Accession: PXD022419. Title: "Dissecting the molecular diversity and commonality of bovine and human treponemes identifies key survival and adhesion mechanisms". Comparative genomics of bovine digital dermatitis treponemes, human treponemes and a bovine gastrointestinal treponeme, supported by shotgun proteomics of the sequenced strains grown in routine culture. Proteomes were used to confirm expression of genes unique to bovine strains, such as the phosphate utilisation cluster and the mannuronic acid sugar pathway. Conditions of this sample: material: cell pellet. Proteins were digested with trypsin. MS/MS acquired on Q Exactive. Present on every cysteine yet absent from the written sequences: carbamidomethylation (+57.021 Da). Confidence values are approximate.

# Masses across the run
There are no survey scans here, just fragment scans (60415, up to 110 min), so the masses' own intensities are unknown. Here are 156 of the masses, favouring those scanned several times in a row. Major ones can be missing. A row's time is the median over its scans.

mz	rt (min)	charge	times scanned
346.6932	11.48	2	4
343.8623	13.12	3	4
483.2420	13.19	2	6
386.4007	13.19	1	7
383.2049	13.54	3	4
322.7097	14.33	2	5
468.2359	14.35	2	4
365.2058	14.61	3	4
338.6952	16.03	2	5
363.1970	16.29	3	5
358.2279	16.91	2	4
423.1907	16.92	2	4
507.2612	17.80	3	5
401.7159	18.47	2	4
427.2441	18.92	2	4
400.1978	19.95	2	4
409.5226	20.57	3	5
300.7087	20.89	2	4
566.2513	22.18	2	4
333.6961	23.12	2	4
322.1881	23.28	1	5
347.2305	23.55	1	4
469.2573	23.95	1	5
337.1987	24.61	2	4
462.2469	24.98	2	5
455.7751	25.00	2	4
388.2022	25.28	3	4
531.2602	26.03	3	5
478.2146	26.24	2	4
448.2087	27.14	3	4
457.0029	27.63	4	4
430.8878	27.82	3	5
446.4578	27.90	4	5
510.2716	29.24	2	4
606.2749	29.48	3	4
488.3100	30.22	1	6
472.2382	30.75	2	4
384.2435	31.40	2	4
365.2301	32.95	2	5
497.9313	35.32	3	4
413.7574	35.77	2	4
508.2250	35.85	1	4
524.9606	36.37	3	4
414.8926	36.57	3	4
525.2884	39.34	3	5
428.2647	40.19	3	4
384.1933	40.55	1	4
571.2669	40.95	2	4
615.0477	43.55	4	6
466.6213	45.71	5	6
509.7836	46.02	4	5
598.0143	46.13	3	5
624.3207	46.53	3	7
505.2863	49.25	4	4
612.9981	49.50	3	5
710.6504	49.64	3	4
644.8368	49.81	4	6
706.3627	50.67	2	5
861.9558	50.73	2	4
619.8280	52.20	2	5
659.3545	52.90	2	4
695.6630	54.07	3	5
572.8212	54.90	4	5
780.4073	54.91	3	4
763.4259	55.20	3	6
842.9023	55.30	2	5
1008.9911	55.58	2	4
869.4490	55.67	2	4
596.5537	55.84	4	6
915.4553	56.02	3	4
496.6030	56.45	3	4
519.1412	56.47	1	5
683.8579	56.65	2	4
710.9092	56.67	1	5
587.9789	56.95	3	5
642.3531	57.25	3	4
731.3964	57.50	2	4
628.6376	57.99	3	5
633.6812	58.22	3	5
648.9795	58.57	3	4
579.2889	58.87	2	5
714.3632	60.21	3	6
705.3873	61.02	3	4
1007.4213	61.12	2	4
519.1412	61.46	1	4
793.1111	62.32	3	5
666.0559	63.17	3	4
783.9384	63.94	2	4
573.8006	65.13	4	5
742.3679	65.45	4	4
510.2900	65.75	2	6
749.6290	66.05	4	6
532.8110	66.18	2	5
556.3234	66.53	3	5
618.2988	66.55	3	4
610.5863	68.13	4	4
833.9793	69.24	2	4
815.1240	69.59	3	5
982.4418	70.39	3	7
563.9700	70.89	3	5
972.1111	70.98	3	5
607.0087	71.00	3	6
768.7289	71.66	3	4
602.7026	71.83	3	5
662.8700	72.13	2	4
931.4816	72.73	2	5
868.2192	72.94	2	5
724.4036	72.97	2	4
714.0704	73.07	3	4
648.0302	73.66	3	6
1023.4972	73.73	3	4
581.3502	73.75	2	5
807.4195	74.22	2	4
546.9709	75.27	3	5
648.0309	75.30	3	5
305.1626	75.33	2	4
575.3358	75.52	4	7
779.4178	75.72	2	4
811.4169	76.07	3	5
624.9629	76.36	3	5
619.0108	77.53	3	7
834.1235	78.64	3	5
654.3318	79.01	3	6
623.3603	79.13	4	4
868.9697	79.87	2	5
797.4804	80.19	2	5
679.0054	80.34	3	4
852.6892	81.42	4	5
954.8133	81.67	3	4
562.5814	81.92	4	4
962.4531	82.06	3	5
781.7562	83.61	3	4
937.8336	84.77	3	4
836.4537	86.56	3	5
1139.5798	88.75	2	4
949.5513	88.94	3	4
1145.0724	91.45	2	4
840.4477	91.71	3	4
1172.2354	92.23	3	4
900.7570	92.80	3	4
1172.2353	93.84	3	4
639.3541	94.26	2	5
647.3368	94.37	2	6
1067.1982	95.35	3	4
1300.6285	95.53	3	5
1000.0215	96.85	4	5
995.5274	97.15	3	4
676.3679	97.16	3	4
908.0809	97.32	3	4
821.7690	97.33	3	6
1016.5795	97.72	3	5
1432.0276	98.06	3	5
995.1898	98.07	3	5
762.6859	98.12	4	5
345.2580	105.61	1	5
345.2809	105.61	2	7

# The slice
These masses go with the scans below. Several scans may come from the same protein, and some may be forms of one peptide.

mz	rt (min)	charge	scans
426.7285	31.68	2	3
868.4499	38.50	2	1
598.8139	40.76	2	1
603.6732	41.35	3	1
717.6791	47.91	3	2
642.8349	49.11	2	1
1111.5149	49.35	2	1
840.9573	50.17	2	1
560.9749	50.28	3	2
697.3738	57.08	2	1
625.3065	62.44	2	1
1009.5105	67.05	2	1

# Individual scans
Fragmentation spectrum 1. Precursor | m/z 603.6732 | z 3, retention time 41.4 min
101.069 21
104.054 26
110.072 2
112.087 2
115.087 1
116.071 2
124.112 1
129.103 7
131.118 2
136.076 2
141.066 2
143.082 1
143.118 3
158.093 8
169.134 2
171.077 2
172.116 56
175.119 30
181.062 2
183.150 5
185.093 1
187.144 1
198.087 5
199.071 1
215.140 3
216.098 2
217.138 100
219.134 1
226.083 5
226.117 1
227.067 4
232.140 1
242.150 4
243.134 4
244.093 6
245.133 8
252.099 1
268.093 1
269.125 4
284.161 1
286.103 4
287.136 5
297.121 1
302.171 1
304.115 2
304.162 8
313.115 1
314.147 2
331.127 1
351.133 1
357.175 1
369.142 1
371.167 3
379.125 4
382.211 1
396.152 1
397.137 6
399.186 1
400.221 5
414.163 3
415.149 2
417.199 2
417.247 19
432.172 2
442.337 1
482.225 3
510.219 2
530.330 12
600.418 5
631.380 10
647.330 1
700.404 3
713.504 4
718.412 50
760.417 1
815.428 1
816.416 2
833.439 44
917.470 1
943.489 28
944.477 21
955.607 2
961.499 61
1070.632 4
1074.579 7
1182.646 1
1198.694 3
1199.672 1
Fragment matches: imm(R-NH3) = 112.09; y1-H2O = 129.10; a2 = 158.09; b3-NH3 = 297.12; b3 = 314.15; y5 = 600.42; y6 = 713.50; y8 = 955.61; y9 = 1070.63; y10 = 1198.69
Hits:
* NAQSPIQDNQIALIRK (prob. 90%)
From: Membrane protein insertase YidC (yidC, A0A0B7GU02, Treponema phagedenis)
Further peaks fit a co-eluting peptide: MIQDSTILER, charge 2, m/z 603.32; its peaks: y1 = 175.12; b2 = 245.13; y2 = 304.16; y3 = 417.25; y4 = 530.33; y5 = 631.38; y6 = 718.41; y7 = 833.44; y8 = 961.50; y9 = 1074.58

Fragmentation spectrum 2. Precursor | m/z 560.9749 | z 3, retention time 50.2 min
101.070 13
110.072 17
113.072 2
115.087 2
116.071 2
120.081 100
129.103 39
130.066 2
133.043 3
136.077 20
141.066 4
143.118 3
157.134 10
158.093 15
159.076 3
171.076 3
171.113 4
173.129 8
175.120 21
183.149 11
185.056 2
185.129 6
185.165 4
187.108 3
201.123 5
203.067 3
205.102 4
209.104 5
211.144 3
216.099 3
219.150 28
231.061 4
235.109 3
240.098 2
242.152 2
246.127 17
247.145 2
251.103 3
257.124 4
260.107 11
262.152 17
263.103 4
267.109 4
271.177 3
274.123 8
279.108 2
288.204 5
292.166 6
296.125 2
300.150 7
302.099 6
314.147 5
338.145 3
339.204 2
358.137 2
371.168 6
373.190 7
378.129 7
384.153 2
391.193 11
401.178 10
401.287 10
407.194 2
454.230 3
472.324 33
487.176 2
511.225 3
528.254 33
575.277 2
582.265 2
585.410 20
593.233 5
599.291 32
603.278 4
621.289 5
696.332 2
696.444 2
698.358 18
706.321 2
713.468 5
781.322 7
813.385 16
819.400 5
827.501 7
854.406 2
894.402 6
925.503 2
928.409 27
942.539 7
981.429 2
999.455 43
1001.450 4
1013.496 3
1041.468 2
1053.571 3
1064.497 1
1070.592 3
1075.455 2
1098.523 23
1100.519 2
Compared with scan 1, the neutral mass is about 128.09 Da lighter. Recurring here: that scan's b3. Moved by the same mass: scan 1's y5 to 472.32 (y4 here), y6 to 585.41 (y5 here), y9 to 942.54 (y8 here), y10 to 1070.59 (y9 here).
Fragment matches: imm(Q) = 101.07; a2 = 158.09; y1 = 175.12; y2-NH3 = 271.18; y2 = 288.20; b3 = 314.15; b4-NH3 = 384.15; b4 = 401.18; y3 = 401.29; y4 = 472.32; y5 = 585.41; y6-NH3 = 696.44; y6 = 713.47; b8 = 854.41; y8-NH3 = 925.50; y8 = 942.54; y9-NH3 = 1053.57; y9 = 1070.59
Hits:
* NAQSPIQDNQIALIR (prob. 99%)
From: Membrane protein insertase YidC (yidC, A0A0B7GU02, Treponema phagedenis)
Further peaks fit a co-eluting peptide: VFDDYKVCIVADDVAHESR, charge 4, m/z 560.27; its peaks: b2 = 247.15; y2 = 262.15; y3 = 391.19; y4 = 528.25; y5 = 599.29; y6 = 698.36; y7 = 813.39; y8 = 928.41; y9 = 999.46; y10 = 1098.52

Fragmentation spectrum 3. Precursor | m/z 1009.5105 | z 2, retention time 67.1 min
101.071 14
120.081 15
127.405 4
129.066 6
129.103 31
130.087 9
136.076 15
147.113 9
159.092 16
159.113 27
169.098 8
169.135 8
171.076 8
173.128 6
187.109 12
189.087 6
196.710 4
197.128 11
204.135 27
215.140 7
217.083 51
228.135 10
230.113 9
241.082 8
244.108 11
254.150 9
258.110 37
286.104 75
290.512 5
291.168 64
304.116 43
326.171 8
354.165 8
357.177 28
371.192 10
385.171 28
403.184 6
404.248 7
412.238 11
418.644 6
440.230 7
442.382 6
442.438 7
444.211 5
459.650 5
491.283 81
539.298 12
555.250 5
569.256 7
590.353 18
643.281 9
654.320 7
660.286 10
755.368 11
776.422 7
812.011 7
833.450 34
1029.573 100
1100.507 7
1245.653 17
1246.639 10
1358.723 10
Fragment matches: imm(Q) = 101.07; y1-H2O = 129.10; y1-NH3 = 130.09; y1 = 147.11; imm(W) = 159.09; internal-PV-CO = 169.14; y2-NH3 = 187.11; a2 = 189.09; internal-PV = 197.13; y2 = 204.14; internal-IT = 215.14; b2 = 217.08; internal-VQ = 228.14; internal-QE-CO = 230.11; internal-GW = 244.11; internal-PVG = 254.15; internal-QE = 258.11; b3-H2O = 286.10; y3 = 291.17; b3 = 304.12; internal-VQE = 357.18; internal-QEI = 371.19; b4-H2O = 385.17; b4 = 403.18; y4 = 404.25; internal-PVGW = 440.23; internal-SVQE = 444.21; y5 = 491.28; internal-PVGWV = 539.30; y6 = 590.35; b6 = 660.29; b7-H2O = 755.37; y7 = 776.42; y8 = 833.45; y10 = 1029.57; y12 = 1245.65; y13 = 1358.72
Hits:
* TDSVQEITDPVGWVSISGK (prob. 99%)
From: Membrane protein insertase YidC (yidC, A0A0B7GU02, Treponema phagedenis)

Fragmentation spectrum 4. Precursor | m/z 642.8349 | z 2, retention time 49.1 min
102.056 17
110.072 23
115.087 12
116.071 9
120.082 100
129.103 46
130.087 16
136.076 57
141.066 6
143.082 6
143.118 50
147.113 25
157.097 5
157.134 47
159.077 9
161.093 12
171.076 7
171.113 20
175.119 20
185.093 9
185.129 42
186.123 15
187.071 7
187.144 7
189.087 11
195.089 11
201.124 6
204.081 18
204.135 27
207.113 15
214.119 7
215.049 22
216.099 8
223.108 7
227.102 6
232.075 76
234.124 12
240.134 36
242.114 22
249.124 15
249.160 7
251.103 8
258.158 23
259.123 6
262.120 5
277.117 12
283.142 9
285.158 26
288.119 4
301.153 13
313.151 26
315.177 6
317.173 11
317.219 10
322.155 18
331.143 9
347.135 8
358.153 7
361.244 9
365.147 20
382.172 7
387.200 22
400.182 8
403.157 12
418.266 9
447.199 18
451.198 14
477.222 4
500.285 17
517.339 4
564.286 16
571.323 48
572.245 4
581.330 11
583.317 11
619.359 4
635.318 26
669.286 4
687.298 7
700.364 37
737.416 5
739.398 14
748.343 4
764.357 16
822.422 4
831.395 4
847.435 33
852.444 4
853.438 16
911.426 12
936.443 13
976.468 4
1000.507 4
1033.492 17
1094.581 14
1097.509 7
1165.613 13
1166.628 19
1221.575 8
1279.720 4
Fragment matches: imm(F) = 120.08; y1-H2O = 129.10; y1-NH3 = 130.09; imm(Y) = 136.08; a2 = 143.12; y1 = 147.11; b2 = 171.11; internal-SAG = 216.10; b3 = 285.16; y3 = 361.24; y5 = 581.33; y7 = 739.40; y8 = 853.44; y9 = 1000.51
Hits:
* GLNFNSAGYTLK (prob. 99%)
From: Membrane protein insertase YidC (yidC, A0A0B7GU02, Treponema phagedenis)
Further peaks fit a co-eluting peptide: LAVNSYIAGGKDGYVTLGK, charge 3, m/z 642.69; its peaks: b2 = 185.13; y2 = 204.14; y3 = 317.22; y4 = 418.27; y7 = 737.42; y8 = 852.44; y11 = 1094.58; y12 = 1165.61

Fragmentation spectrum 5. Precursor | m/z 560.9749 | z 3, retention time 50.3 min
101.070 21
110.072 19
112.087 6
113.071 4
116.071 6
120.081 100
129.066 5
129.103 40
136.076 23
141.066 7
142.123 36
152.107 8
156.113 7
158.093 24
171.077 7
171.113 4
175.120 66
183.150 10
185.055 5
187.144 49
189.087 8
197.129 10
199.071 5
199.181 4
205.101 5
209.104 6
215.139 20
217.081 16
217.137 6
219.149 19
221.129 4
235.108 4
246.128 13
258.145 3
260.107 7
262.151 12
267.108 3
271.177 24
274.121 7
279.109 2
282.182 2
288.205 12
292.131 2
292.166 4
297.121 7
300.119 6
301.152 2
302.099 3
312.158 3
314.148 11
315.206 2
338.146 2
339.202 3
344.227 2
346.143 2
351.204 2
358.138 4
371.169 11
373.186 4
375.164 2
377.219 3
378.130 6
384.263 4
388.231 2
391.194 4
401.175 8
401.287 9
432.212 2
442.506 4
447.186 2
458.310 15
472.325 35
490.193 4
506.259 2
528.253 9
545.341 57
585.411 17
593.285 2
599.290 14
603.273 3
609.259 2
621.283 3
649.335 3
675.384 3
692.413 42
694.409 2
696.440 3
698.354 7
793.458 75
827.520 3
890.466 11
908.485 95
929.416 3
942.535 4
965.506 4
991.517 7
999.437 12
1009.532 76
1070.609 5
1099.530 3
The same precursor as scan 2 and at about the same time. Recurring here: that scan's b4, y1, y2, y3, y4, y5, y8 and y9.
Fragment matches: imm(R-NH3) = 112.09; a2 = 158.09; y1 = 175.12; y2-NH3 = 271.18; y2 = 288.21; b3-NH3 = 297.12; b3 = 314.15; a4 = 373.19; y3-NH3 = 384.26; b4 = 401.18; y3 = 401.29; y4 = 472.33; y5 = 585.41; y12-H2O++ = 675.38; y6-NH3 = 696.44; y7 = 827.52; y8 = 942.54; y9 = 1070.61
Hits:
* NAQSPIQDNQIALIR (prob. 99%)
From: Membrane protein insertase YidC (yidC, A0A0B7GU02, Treponema phagedenis)
Further peaks fit a co-eluting peptide: ITDTFSGIIR, charge 2, m/z 561.81; its peaks: b2 = 215.14; y4 = 458.31; y5 = 545.34; y6 = 692.41; y7 = 793.46; y8 = 908.49; y9 = 1009.53

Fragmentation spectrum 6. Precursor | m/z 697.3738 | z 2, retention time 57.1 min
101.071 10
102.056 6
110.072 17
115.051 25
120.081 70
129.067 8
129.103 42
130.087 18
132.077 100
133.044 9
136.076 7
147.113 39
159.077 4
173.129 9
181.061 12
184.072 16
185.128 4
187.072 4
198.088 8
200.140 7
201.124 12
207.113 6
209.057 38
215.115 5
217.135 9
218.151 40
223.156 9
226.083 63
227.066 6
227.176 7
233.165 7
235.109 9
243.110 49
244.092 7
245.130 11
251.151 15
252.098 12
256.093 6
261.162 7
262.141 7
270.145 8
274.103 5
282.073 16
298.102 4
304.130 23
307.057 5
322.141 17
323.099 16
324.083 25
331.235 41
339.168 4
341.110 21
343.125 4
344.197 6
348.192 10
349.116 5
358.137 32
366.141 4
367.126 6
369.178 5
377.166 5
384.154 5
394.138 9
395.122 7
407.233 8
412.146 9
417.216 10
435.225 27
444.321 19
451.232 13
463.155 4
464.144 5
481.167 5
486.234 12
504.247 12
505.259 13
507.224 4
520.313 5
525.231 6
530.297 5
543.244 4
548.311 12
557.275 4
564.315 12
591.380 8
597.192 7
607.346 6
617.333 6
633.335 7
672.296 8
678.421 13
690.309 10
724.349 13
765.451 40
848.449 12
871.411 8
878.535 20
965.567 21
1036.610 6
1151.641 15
Fragment matches: imm(Q) = 101.07; imm(F) = 120.08; y1-H2O = 129.10; y1-NH3 = 130.09; y1 = 147.11; y2-H2O = 200.14; y2-NH3 = 201.12; a2 = 215.12; y2 = 218.15; b2-NH3 = 226.08; b2 = 243.11; internal-DAS-H2O = 256.09; internal-DAS = 274.10; internal-SSF-H2O = 304.13; internal-SSF = 322.14; y3 = 331.24; b3-NH3 = 341.11; internal-SFI = 348.19; b3 = 358.14; b4-NH3 = 412.15; internal-ISSF = 435.23; y4 = 444.32; y5 = 591.38; y6 = 678.42; y7 = 765.45; y8 = 878.54; y9 = 965.57; y10 = 1036.61; y11 = 1151.64
Hits:
* NQDASISSFILAK (prob. 99%)
From: Membrane protein insertase YidC (yidC, A0A0B7GU02, Treponema phagedenis)
Further peaks fit a co-eluting peptide: HLAEICFLEQPFVKDDK, charge 3, m/z 697.02; its peaks: b2 = 251.15; y2 = 262.14; y3 = 377.17; b4 = 451.23; y4 = 505.26; b5 = 564.32; b6 = 724.35; y7 = 848.45; b7 = 871.41

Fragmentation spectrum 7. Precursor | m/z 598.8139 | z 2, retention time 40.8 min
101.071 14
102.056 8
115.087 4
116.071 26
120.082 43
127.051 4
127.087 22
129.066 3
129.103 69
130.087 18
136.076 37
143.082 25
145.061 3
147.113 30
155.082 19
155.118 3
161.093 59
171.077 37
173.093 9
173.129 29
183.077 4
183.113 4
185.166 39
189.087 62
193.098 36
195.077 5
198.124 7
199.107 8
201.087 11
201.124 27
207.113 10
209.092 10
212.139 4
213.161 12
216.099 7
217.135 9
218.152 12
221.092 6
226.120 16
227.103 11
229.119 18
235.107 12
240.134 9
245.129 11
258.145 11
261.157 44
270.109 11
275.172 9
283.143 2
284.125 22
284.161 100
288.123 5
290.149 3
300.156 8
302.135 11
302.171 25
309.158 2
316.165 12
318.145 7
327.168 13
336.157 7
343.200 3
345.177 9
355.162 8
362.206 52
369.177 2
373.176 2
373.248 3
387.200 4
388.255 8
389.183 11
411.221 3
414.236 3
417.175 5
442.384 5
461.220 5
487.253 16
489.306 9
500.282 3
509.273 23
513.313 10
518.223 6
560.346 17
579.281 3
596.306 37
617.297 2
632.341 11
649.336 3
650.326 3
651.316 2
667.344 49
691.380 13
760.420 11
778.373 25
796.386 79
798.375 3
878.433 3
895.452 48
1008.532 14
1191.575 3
Fragment matches: imm(E) = 102.06; imm(F) = 120.08; y1-H2O = 129.10; y1-NH3 = 130.09; y1 = 147.11; a2 = 161.09; b2-H2O = 171.08; internal-EA-CO = 173.09; internal-SL-CO = 173.13; internal-EA-H2O = 183.08; internal-SL-H2O = 183.11; internal-LV-CO = 185.17; b2 = 189.09; internal-EA = 201.09; internal-SL = 201.12; internal-SF-CO = 207.11; internal-LV = 213.16; internal-TN = 216.10; internal-VE = 229.12; internal-SF = 235.11; y2 = 261.16; b3-H2O = 284.16; internal-VEA = 300.16; b3 = 302.17; internal-SFT-H2O = 318.15; internal-SFT = 336.16; y3-NH3 = 345.18; y3 = 362.21; y4 = 509.27; y5-NH3 = 579.28; y5 = 596.31; y6-H2O = 649.34; y6 = 667.34; y7-H2O = 778.37; y7 = 796.39; y8-NH3 = 878.43; y8 = 895.45; y9 = 1008.53
Hits:
* TSLVEASFTNK (prob. 99%)
From: Membrane protein insertase YidC (yidC, A0A0B7GU02, Treponema phagedenis)
Further peaks fit a co-eluting peptide: KSTPFAAQTVAETAIQK, charge 3, m/z 597.66; its peaks: y2 = 275.17; y3 = 388.26; b4 = 414.24; b6 = 632.34; y7 = 760.42

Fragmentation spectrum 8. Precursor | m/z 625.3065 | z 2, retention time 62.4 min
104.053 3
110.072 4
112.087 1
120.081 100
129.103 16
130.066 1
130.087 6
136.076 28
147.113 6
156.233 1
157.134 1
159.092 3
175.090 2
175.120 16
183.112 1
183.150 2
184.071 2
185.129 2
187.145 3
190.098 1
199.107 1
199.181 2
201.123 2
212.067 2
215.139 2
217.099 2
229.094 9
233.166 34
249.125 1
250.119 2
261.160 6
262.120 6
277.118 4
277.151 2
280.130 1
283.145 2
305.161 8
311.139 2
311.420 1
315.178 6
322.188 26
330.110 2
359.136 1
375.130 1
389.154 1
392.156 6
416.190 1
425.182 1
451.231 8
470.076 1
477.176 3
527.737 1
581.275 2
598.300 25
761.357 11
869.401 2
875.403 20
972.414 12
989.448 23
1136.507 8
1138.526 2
Fragment matches: imm(R-NH3) = 112.09; imm(F) = 120.08; imm(Y) = 136.08; y1 = 175.12; internal-NN = 229.09; a2 = 233.17; internal-FE-CO = 249.13; b2 = 261.16; internal-FN = 262.12; internal-FE = 277.12; internal-YF-CO = 283.15; y2-NH3 = 305.16; internal-YF = 311.14; y2 = 322.19; internal-NNY = 392.16; internal-NYF = 425.18; y3 = 451.23; y4-NH3 = 581.28; y4 = 598.30; y5 = 761.36; y6 = 875.40; y7-NH3 = 972.41; y7 = 989.45; y8 = 1136.51
Hits:
* LFNNYFEFR (prob. 99%)
From: Membrane protein insertase YidC (yidC, A0A0B7GU02, Treponema phagedenis)

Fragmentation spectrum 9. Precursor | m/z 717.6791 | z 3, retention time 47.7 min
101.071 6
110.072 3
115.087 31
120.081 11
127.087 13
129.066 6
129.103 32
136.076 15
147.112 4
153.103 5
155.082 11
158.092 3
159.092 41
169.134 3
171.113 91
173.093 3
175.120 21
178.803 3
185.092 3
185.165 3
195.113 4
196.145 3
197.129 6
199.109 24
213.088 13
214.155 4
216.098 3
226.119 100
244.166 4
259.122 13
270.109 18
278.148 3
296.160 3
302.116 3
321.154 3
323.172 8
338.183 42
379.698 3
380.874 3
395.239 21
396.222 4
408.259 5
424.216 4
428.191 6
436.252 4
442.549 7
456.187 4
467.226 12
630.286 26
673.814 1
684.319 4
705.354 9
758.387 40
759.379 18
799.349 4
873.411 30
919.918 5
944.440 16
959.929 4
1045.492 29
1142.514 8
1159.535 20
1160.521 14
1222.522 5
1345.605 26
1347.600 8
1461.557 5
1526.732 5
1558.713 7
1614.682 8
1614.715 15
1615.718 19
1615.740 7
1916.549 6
Fragment matches: imm(Q) = 101.07; internal-GP-CO = 127.09; imm(Y) = 136.08; internal-GP = 155.08; y1-NH3 = 158.09; imm(W) = 159.09; a2 = 171.11; internal-TA = 173.09; y1 = 175.12; internal-PD-CO = 185.09; internal-PP = 195.11; b2 = 199.11; internal-PD = 213.09; internal-NT = 216.10; internal-PQ = 226.12; internal-GPD = 270.11; b3-H2O = 278.15; b3 = 296.16; y2-NH3 = 321.15; internal-PPQ = 323.17; y2 = 338.18; y5++ = 379.70; a4 = 396.22; b4 = 424.22; internal-PPQI = 436.25; internal-GPDW = 456.19; y3 = 467.23; y4 = 630.29; y5 = 758.39; y13-NH3++ = 799.35; y6 = 873.41; y15-NH3++ = 919.92; y7 = 944.44; y8 = 1045.49; y9-NH3 = 1142.51; y9 = 1159.54; y10 = 1345.61; y13 = 1614.72; y13 M+1 = 1615.72
Hits:
* TPPQIGPDWNTADKYEYR (prob. 99%)
From: Membrane protein insertase YidC (yidC, A0A0B7GU02, Treponema phagedenis)

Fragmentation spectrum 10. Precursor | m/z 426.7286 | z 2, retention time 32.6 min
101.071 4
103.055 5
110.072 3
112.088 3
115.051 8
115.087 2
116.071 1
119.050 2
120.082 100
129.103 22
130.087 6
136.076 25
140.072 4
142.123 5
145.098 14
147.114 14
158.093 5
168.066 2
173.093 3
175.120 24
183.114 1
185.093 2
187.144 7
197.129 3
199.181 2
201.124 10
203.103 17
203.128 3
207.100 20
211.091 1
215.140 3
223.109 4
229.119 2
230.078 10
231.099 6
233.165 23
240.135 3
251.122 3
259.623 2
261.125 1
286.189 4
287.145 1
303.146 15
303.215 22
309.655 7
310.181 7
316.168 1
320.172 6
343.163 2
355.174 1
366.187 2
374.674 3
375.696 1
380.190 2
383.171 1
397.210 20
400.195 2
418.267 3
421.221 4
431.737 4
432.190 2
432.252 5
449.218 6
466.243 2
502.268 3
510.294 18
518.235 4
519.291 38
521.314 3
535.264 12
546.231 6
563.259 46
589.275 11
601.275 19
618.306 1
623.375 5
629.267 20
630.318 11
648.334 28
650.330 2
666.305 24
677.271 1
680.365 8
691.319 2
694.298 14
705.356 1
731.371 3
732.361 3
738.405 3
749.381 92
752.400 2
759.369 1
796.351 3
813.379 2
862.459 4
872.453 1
Fragment matches: b2 = 115.05; y1-H2O = 129.10; y1-NH3 = 130.09; imm(Y) = 136.08; y1 = 147.11; b3 = 230.08; y2 = 310.18; b4 = 343.16; y3 = 397.21; y4 = 510.29; y5 = 623.38; y6 = 738.41
Hits:
* GGDIISYK (prob. 90%)
From: Membrane protein insertase YidC (yidC, A0A0B7GU02, Treponema phagedenis)
Further peaks fit a co-eluting peptide: YRENMFITESEKR, charge 4, m/z 426.46; its peaks: y1 = 175.12; y2 = 303.22; b2 = 320.17; b3 = 449.22; y4 = 519.29; b4 = 563.26; y5 = 648.33; b5 = 694.30; y6 = 749.38

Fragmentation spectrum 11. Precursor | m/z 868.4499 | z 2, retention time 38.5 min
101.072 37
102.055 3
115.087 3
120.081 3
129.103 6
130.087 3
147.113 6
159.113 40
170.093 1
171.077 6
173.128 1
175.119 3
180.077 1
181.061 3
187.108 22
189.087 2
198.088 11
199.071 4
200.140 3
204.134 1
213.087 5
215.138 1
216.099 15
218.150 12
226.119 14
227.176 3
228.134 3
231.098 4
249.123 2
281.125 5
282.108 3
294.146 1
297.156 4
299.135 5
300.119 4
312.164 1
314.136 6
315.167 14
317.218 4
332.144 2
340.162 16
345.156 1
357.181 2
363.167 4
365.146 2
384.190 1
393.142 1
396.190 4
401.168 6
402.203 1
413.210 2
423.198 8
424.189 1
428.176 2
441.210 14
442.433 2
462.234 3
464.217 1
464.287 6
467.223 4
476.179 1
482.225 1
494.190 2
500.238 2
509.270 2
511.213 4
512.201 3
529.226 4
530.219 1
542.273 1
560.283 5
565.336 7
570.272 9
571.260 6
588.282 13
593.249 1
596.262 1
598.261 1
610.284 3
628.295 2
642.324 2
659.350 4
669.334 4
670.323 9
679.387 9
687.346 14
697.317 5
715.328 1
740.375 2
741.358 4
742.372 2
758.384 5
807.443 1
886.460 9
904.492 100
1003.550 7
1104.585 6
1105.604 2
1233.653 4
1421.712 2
Fragment matches: imm(Q) = 101.07; imm(E) = 102.06; imm(F) = 120.08; y1-H2O = 129.10; y1-NH3 = 130.09; y1 = 147.11; a2 = 159.11; internal-ST-H2O = 171.08; b2 = 187.11; internal-ST = 189.09; internal-QS-H2O = 198.09; y2-H2O = 200.14; internal-TE-H2O = 213.09; internal-QS = 216.10; y2 = 218.15; internal-PQ = 226.12; internal-VQ = 228.13; internal-TE = 231.10; internal-TF = 249.12; b3-H2O = 297.16; internal-TET-H2O = 314.14; b3 = 315.17; y3 = 317.22; internal-TET = 332.14; internal-PQN = 340.16; internal-NTF-H2O = 345.16; internal-NTF = 363.17; b4-H2O = 384.19; b4 = 402.20; internal-PQNT = 441.21; internal-NTFV = 462.23; y4 = 464.29; y5 = 565.34; internal-PQNTF = 588.28; y6 = 679.39; internal-PQNTFV = 687.35; b7-H2O = 715.33; y7 = 807.44; y8 = 904.49; y9 = 1003.55; y11 = 1233.65
Hits:
* SVQSTETVPQNTFVAK (prob. 99%)
From: Membrane protein insertase YidC (yidC, A0A0B7GU02, Treponema phagedenis)

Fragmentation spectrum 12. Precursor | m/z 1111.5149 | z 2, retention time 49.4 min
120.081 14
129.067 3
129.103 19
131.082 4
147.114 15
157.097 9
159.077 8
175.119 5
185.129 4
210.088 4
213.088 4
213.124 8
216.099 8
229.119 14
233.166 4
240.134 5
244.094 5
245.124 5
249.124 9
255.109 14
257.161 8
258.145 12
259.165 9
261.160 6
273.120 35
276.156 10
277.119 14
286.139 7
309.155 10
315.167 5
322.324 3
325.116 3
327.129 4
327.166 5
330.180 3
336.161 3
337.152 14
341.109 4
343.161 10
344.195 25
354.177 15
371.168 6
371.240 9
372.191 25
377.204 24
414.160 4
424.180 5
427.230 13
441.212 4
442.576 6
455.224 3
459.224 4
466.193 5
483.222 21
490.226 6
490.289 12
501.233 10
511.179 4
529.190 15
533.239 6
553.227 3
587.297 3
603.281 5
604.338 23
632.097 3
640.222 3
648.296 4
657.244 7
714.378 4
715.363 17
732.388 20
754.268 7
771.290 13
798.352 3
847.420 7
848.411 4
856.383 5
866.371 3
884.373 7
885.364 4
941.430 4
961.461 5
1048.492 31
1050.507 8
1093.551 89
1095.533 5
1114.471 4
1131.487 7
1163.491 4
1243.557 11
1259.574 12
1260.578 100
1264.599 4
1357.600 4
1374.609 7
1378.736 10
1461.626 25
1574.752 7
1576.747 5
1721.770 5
Fragment matches: imm(F) = 120.08; internal-AG = 129.07; y1-H2O = 129.10; a2 = 131.08; y1 = 147.11; internal-GV = 157.10; b2 = 159.08; internal-PD = 213.09; b3 = 216.10; internal-VE = 229.12; internal-FL-CO = 233.17; internal-DQ = 244.09; a4 = 245.12; internal-EF-CO = 249.12; b4-H2O = 255.11; y2-H2O = 258.15; internal-FL = 261.16; b4 = 273.12; y2 = 276.16; internal-EF = 277.12; internal-GVE = 286.14; internal-LSN = 315.17; internal-NPD = 327.13; internal-GGVE = 343.16; a5 = 344.20; b5-H2O = 354.18; b5 = 372.19; y3 = 377.20; internal-SNPD = 414.16; b6-H2O = 483.22; y4 = 490.29; b6 = 501.23; internal-PDSND = 529.19; y5-NH3 = 587.30; y5 = 604.34; b7 = 648.30; y6-H2O = 714.38; y6-NH3 = 715.36; y6 = 732.39; y7 = 847.42; b9 = 848.41; y8 = 961.46; y9 = 1048.49; b13-H2O = 1243.56; y11 = 1260.58; b14-H2O = 1357.60; y12 = 1374.61; y13 = 1461.63; y14 = 1574.75; y15 = 1721.77
Hits:
* SAGGVEFLSNPDSNDQNLTEK (prob. 99%)
From: Membrane protein insertase YidC (yidC, A0A0B7GU02, Treponema phagedenis)

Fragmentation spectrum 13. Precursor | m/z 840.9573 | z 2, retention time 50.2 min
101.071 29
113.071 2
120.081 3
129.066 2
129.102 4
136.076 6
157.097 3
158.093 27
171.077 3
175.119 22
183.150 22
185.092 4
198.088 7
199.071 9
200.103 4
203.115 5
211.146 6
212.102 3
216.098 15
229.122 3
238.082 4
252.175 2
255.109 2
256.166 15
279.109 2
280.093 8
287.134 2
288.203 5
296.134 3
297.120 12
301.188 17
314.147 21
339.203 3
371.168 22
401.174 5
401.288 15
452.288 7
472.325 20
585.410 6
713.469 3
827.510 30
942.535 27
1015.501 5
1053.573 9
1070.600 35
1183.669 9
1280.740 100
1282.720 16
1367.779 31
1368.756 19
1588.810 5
Same neutral mass as scan 2, at another charge and at about the same time. The peaks in common include scan 2's y1, y2, y3, y4, y5, y6, y8 and y9.
Fragment matches: imm(Q) = 101.07; internal-SP-CO = 157.10; a2 = 158.09; y1 = 175.12; internal-PI-CO = 183.15; internal-SP = 185.09; internal-QS-H2O = 198.09; internal-AQ = 200.10; internal-PI = 211.15; internal-QS = 216.10; internal-AQS = 287.13; y2 = 288.20; b3-H2O = 296.13; b3-NH3 = 297.12; b3 = 314.15; internal-PIQ = 339.20; b4 = 401.17; y3 = 401.29; y4 = 472.33; y5 = 585.41; y6 = 713.47; y7 = 827.51; y8 = 942.54; y9-NH3 = 1053.57; y9 = 1070.60; y10 = 1183.67; y11 = 1280.74; y12 = 1367.78
Hits:
* NAQSPIQDNQIALIR (prob. 99%)
From: Membrane protein insertase YidC (yidC, A0A0B7GU02, Treponema phagedenis)

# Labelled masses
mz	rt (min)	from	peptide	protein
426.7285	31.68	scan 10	GGDIISYK	yidC
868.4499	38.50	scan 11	SVQSTETVPQNTFVAK	yidC
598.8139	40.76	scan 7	TSLVEASFTNK	yidC
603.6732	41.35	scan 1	NAQSPIQDNQIALIRK	yidC
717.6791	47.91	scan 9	TPPQIGPDWNTADKYEYR	yidC
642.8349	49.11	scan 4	GLNFNSAGYTLK	yidC
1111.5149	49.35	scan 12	SAGGVEFLSNPDSNDQNLTEK	yidC
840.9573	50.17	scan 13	NAQSPIQDNQIALIR	yidC
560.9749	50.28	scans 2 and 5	NAQSPIQDNQIALIR	yidC
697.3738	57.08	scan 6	NQDASISSFILAK	yidC
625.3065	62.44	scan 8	LFNNYFEFR	yidC
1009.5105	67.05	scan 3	TDSVQEITDPVGWVSISGK	yidC

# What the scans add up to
- Scans 1, 2, 3, 4, 5, 6, 7, 8, 9, 10, 11, 12 and 13: 11 peptides of Membrane protein insertase YidC (yidC, A0A0B7GU02, Treponema phagedenis). These scans cover residues 43-58, 65-85, 91-109, 175-187, 212-241, 260-278, 302-317 and 474-482 of its 609 residues.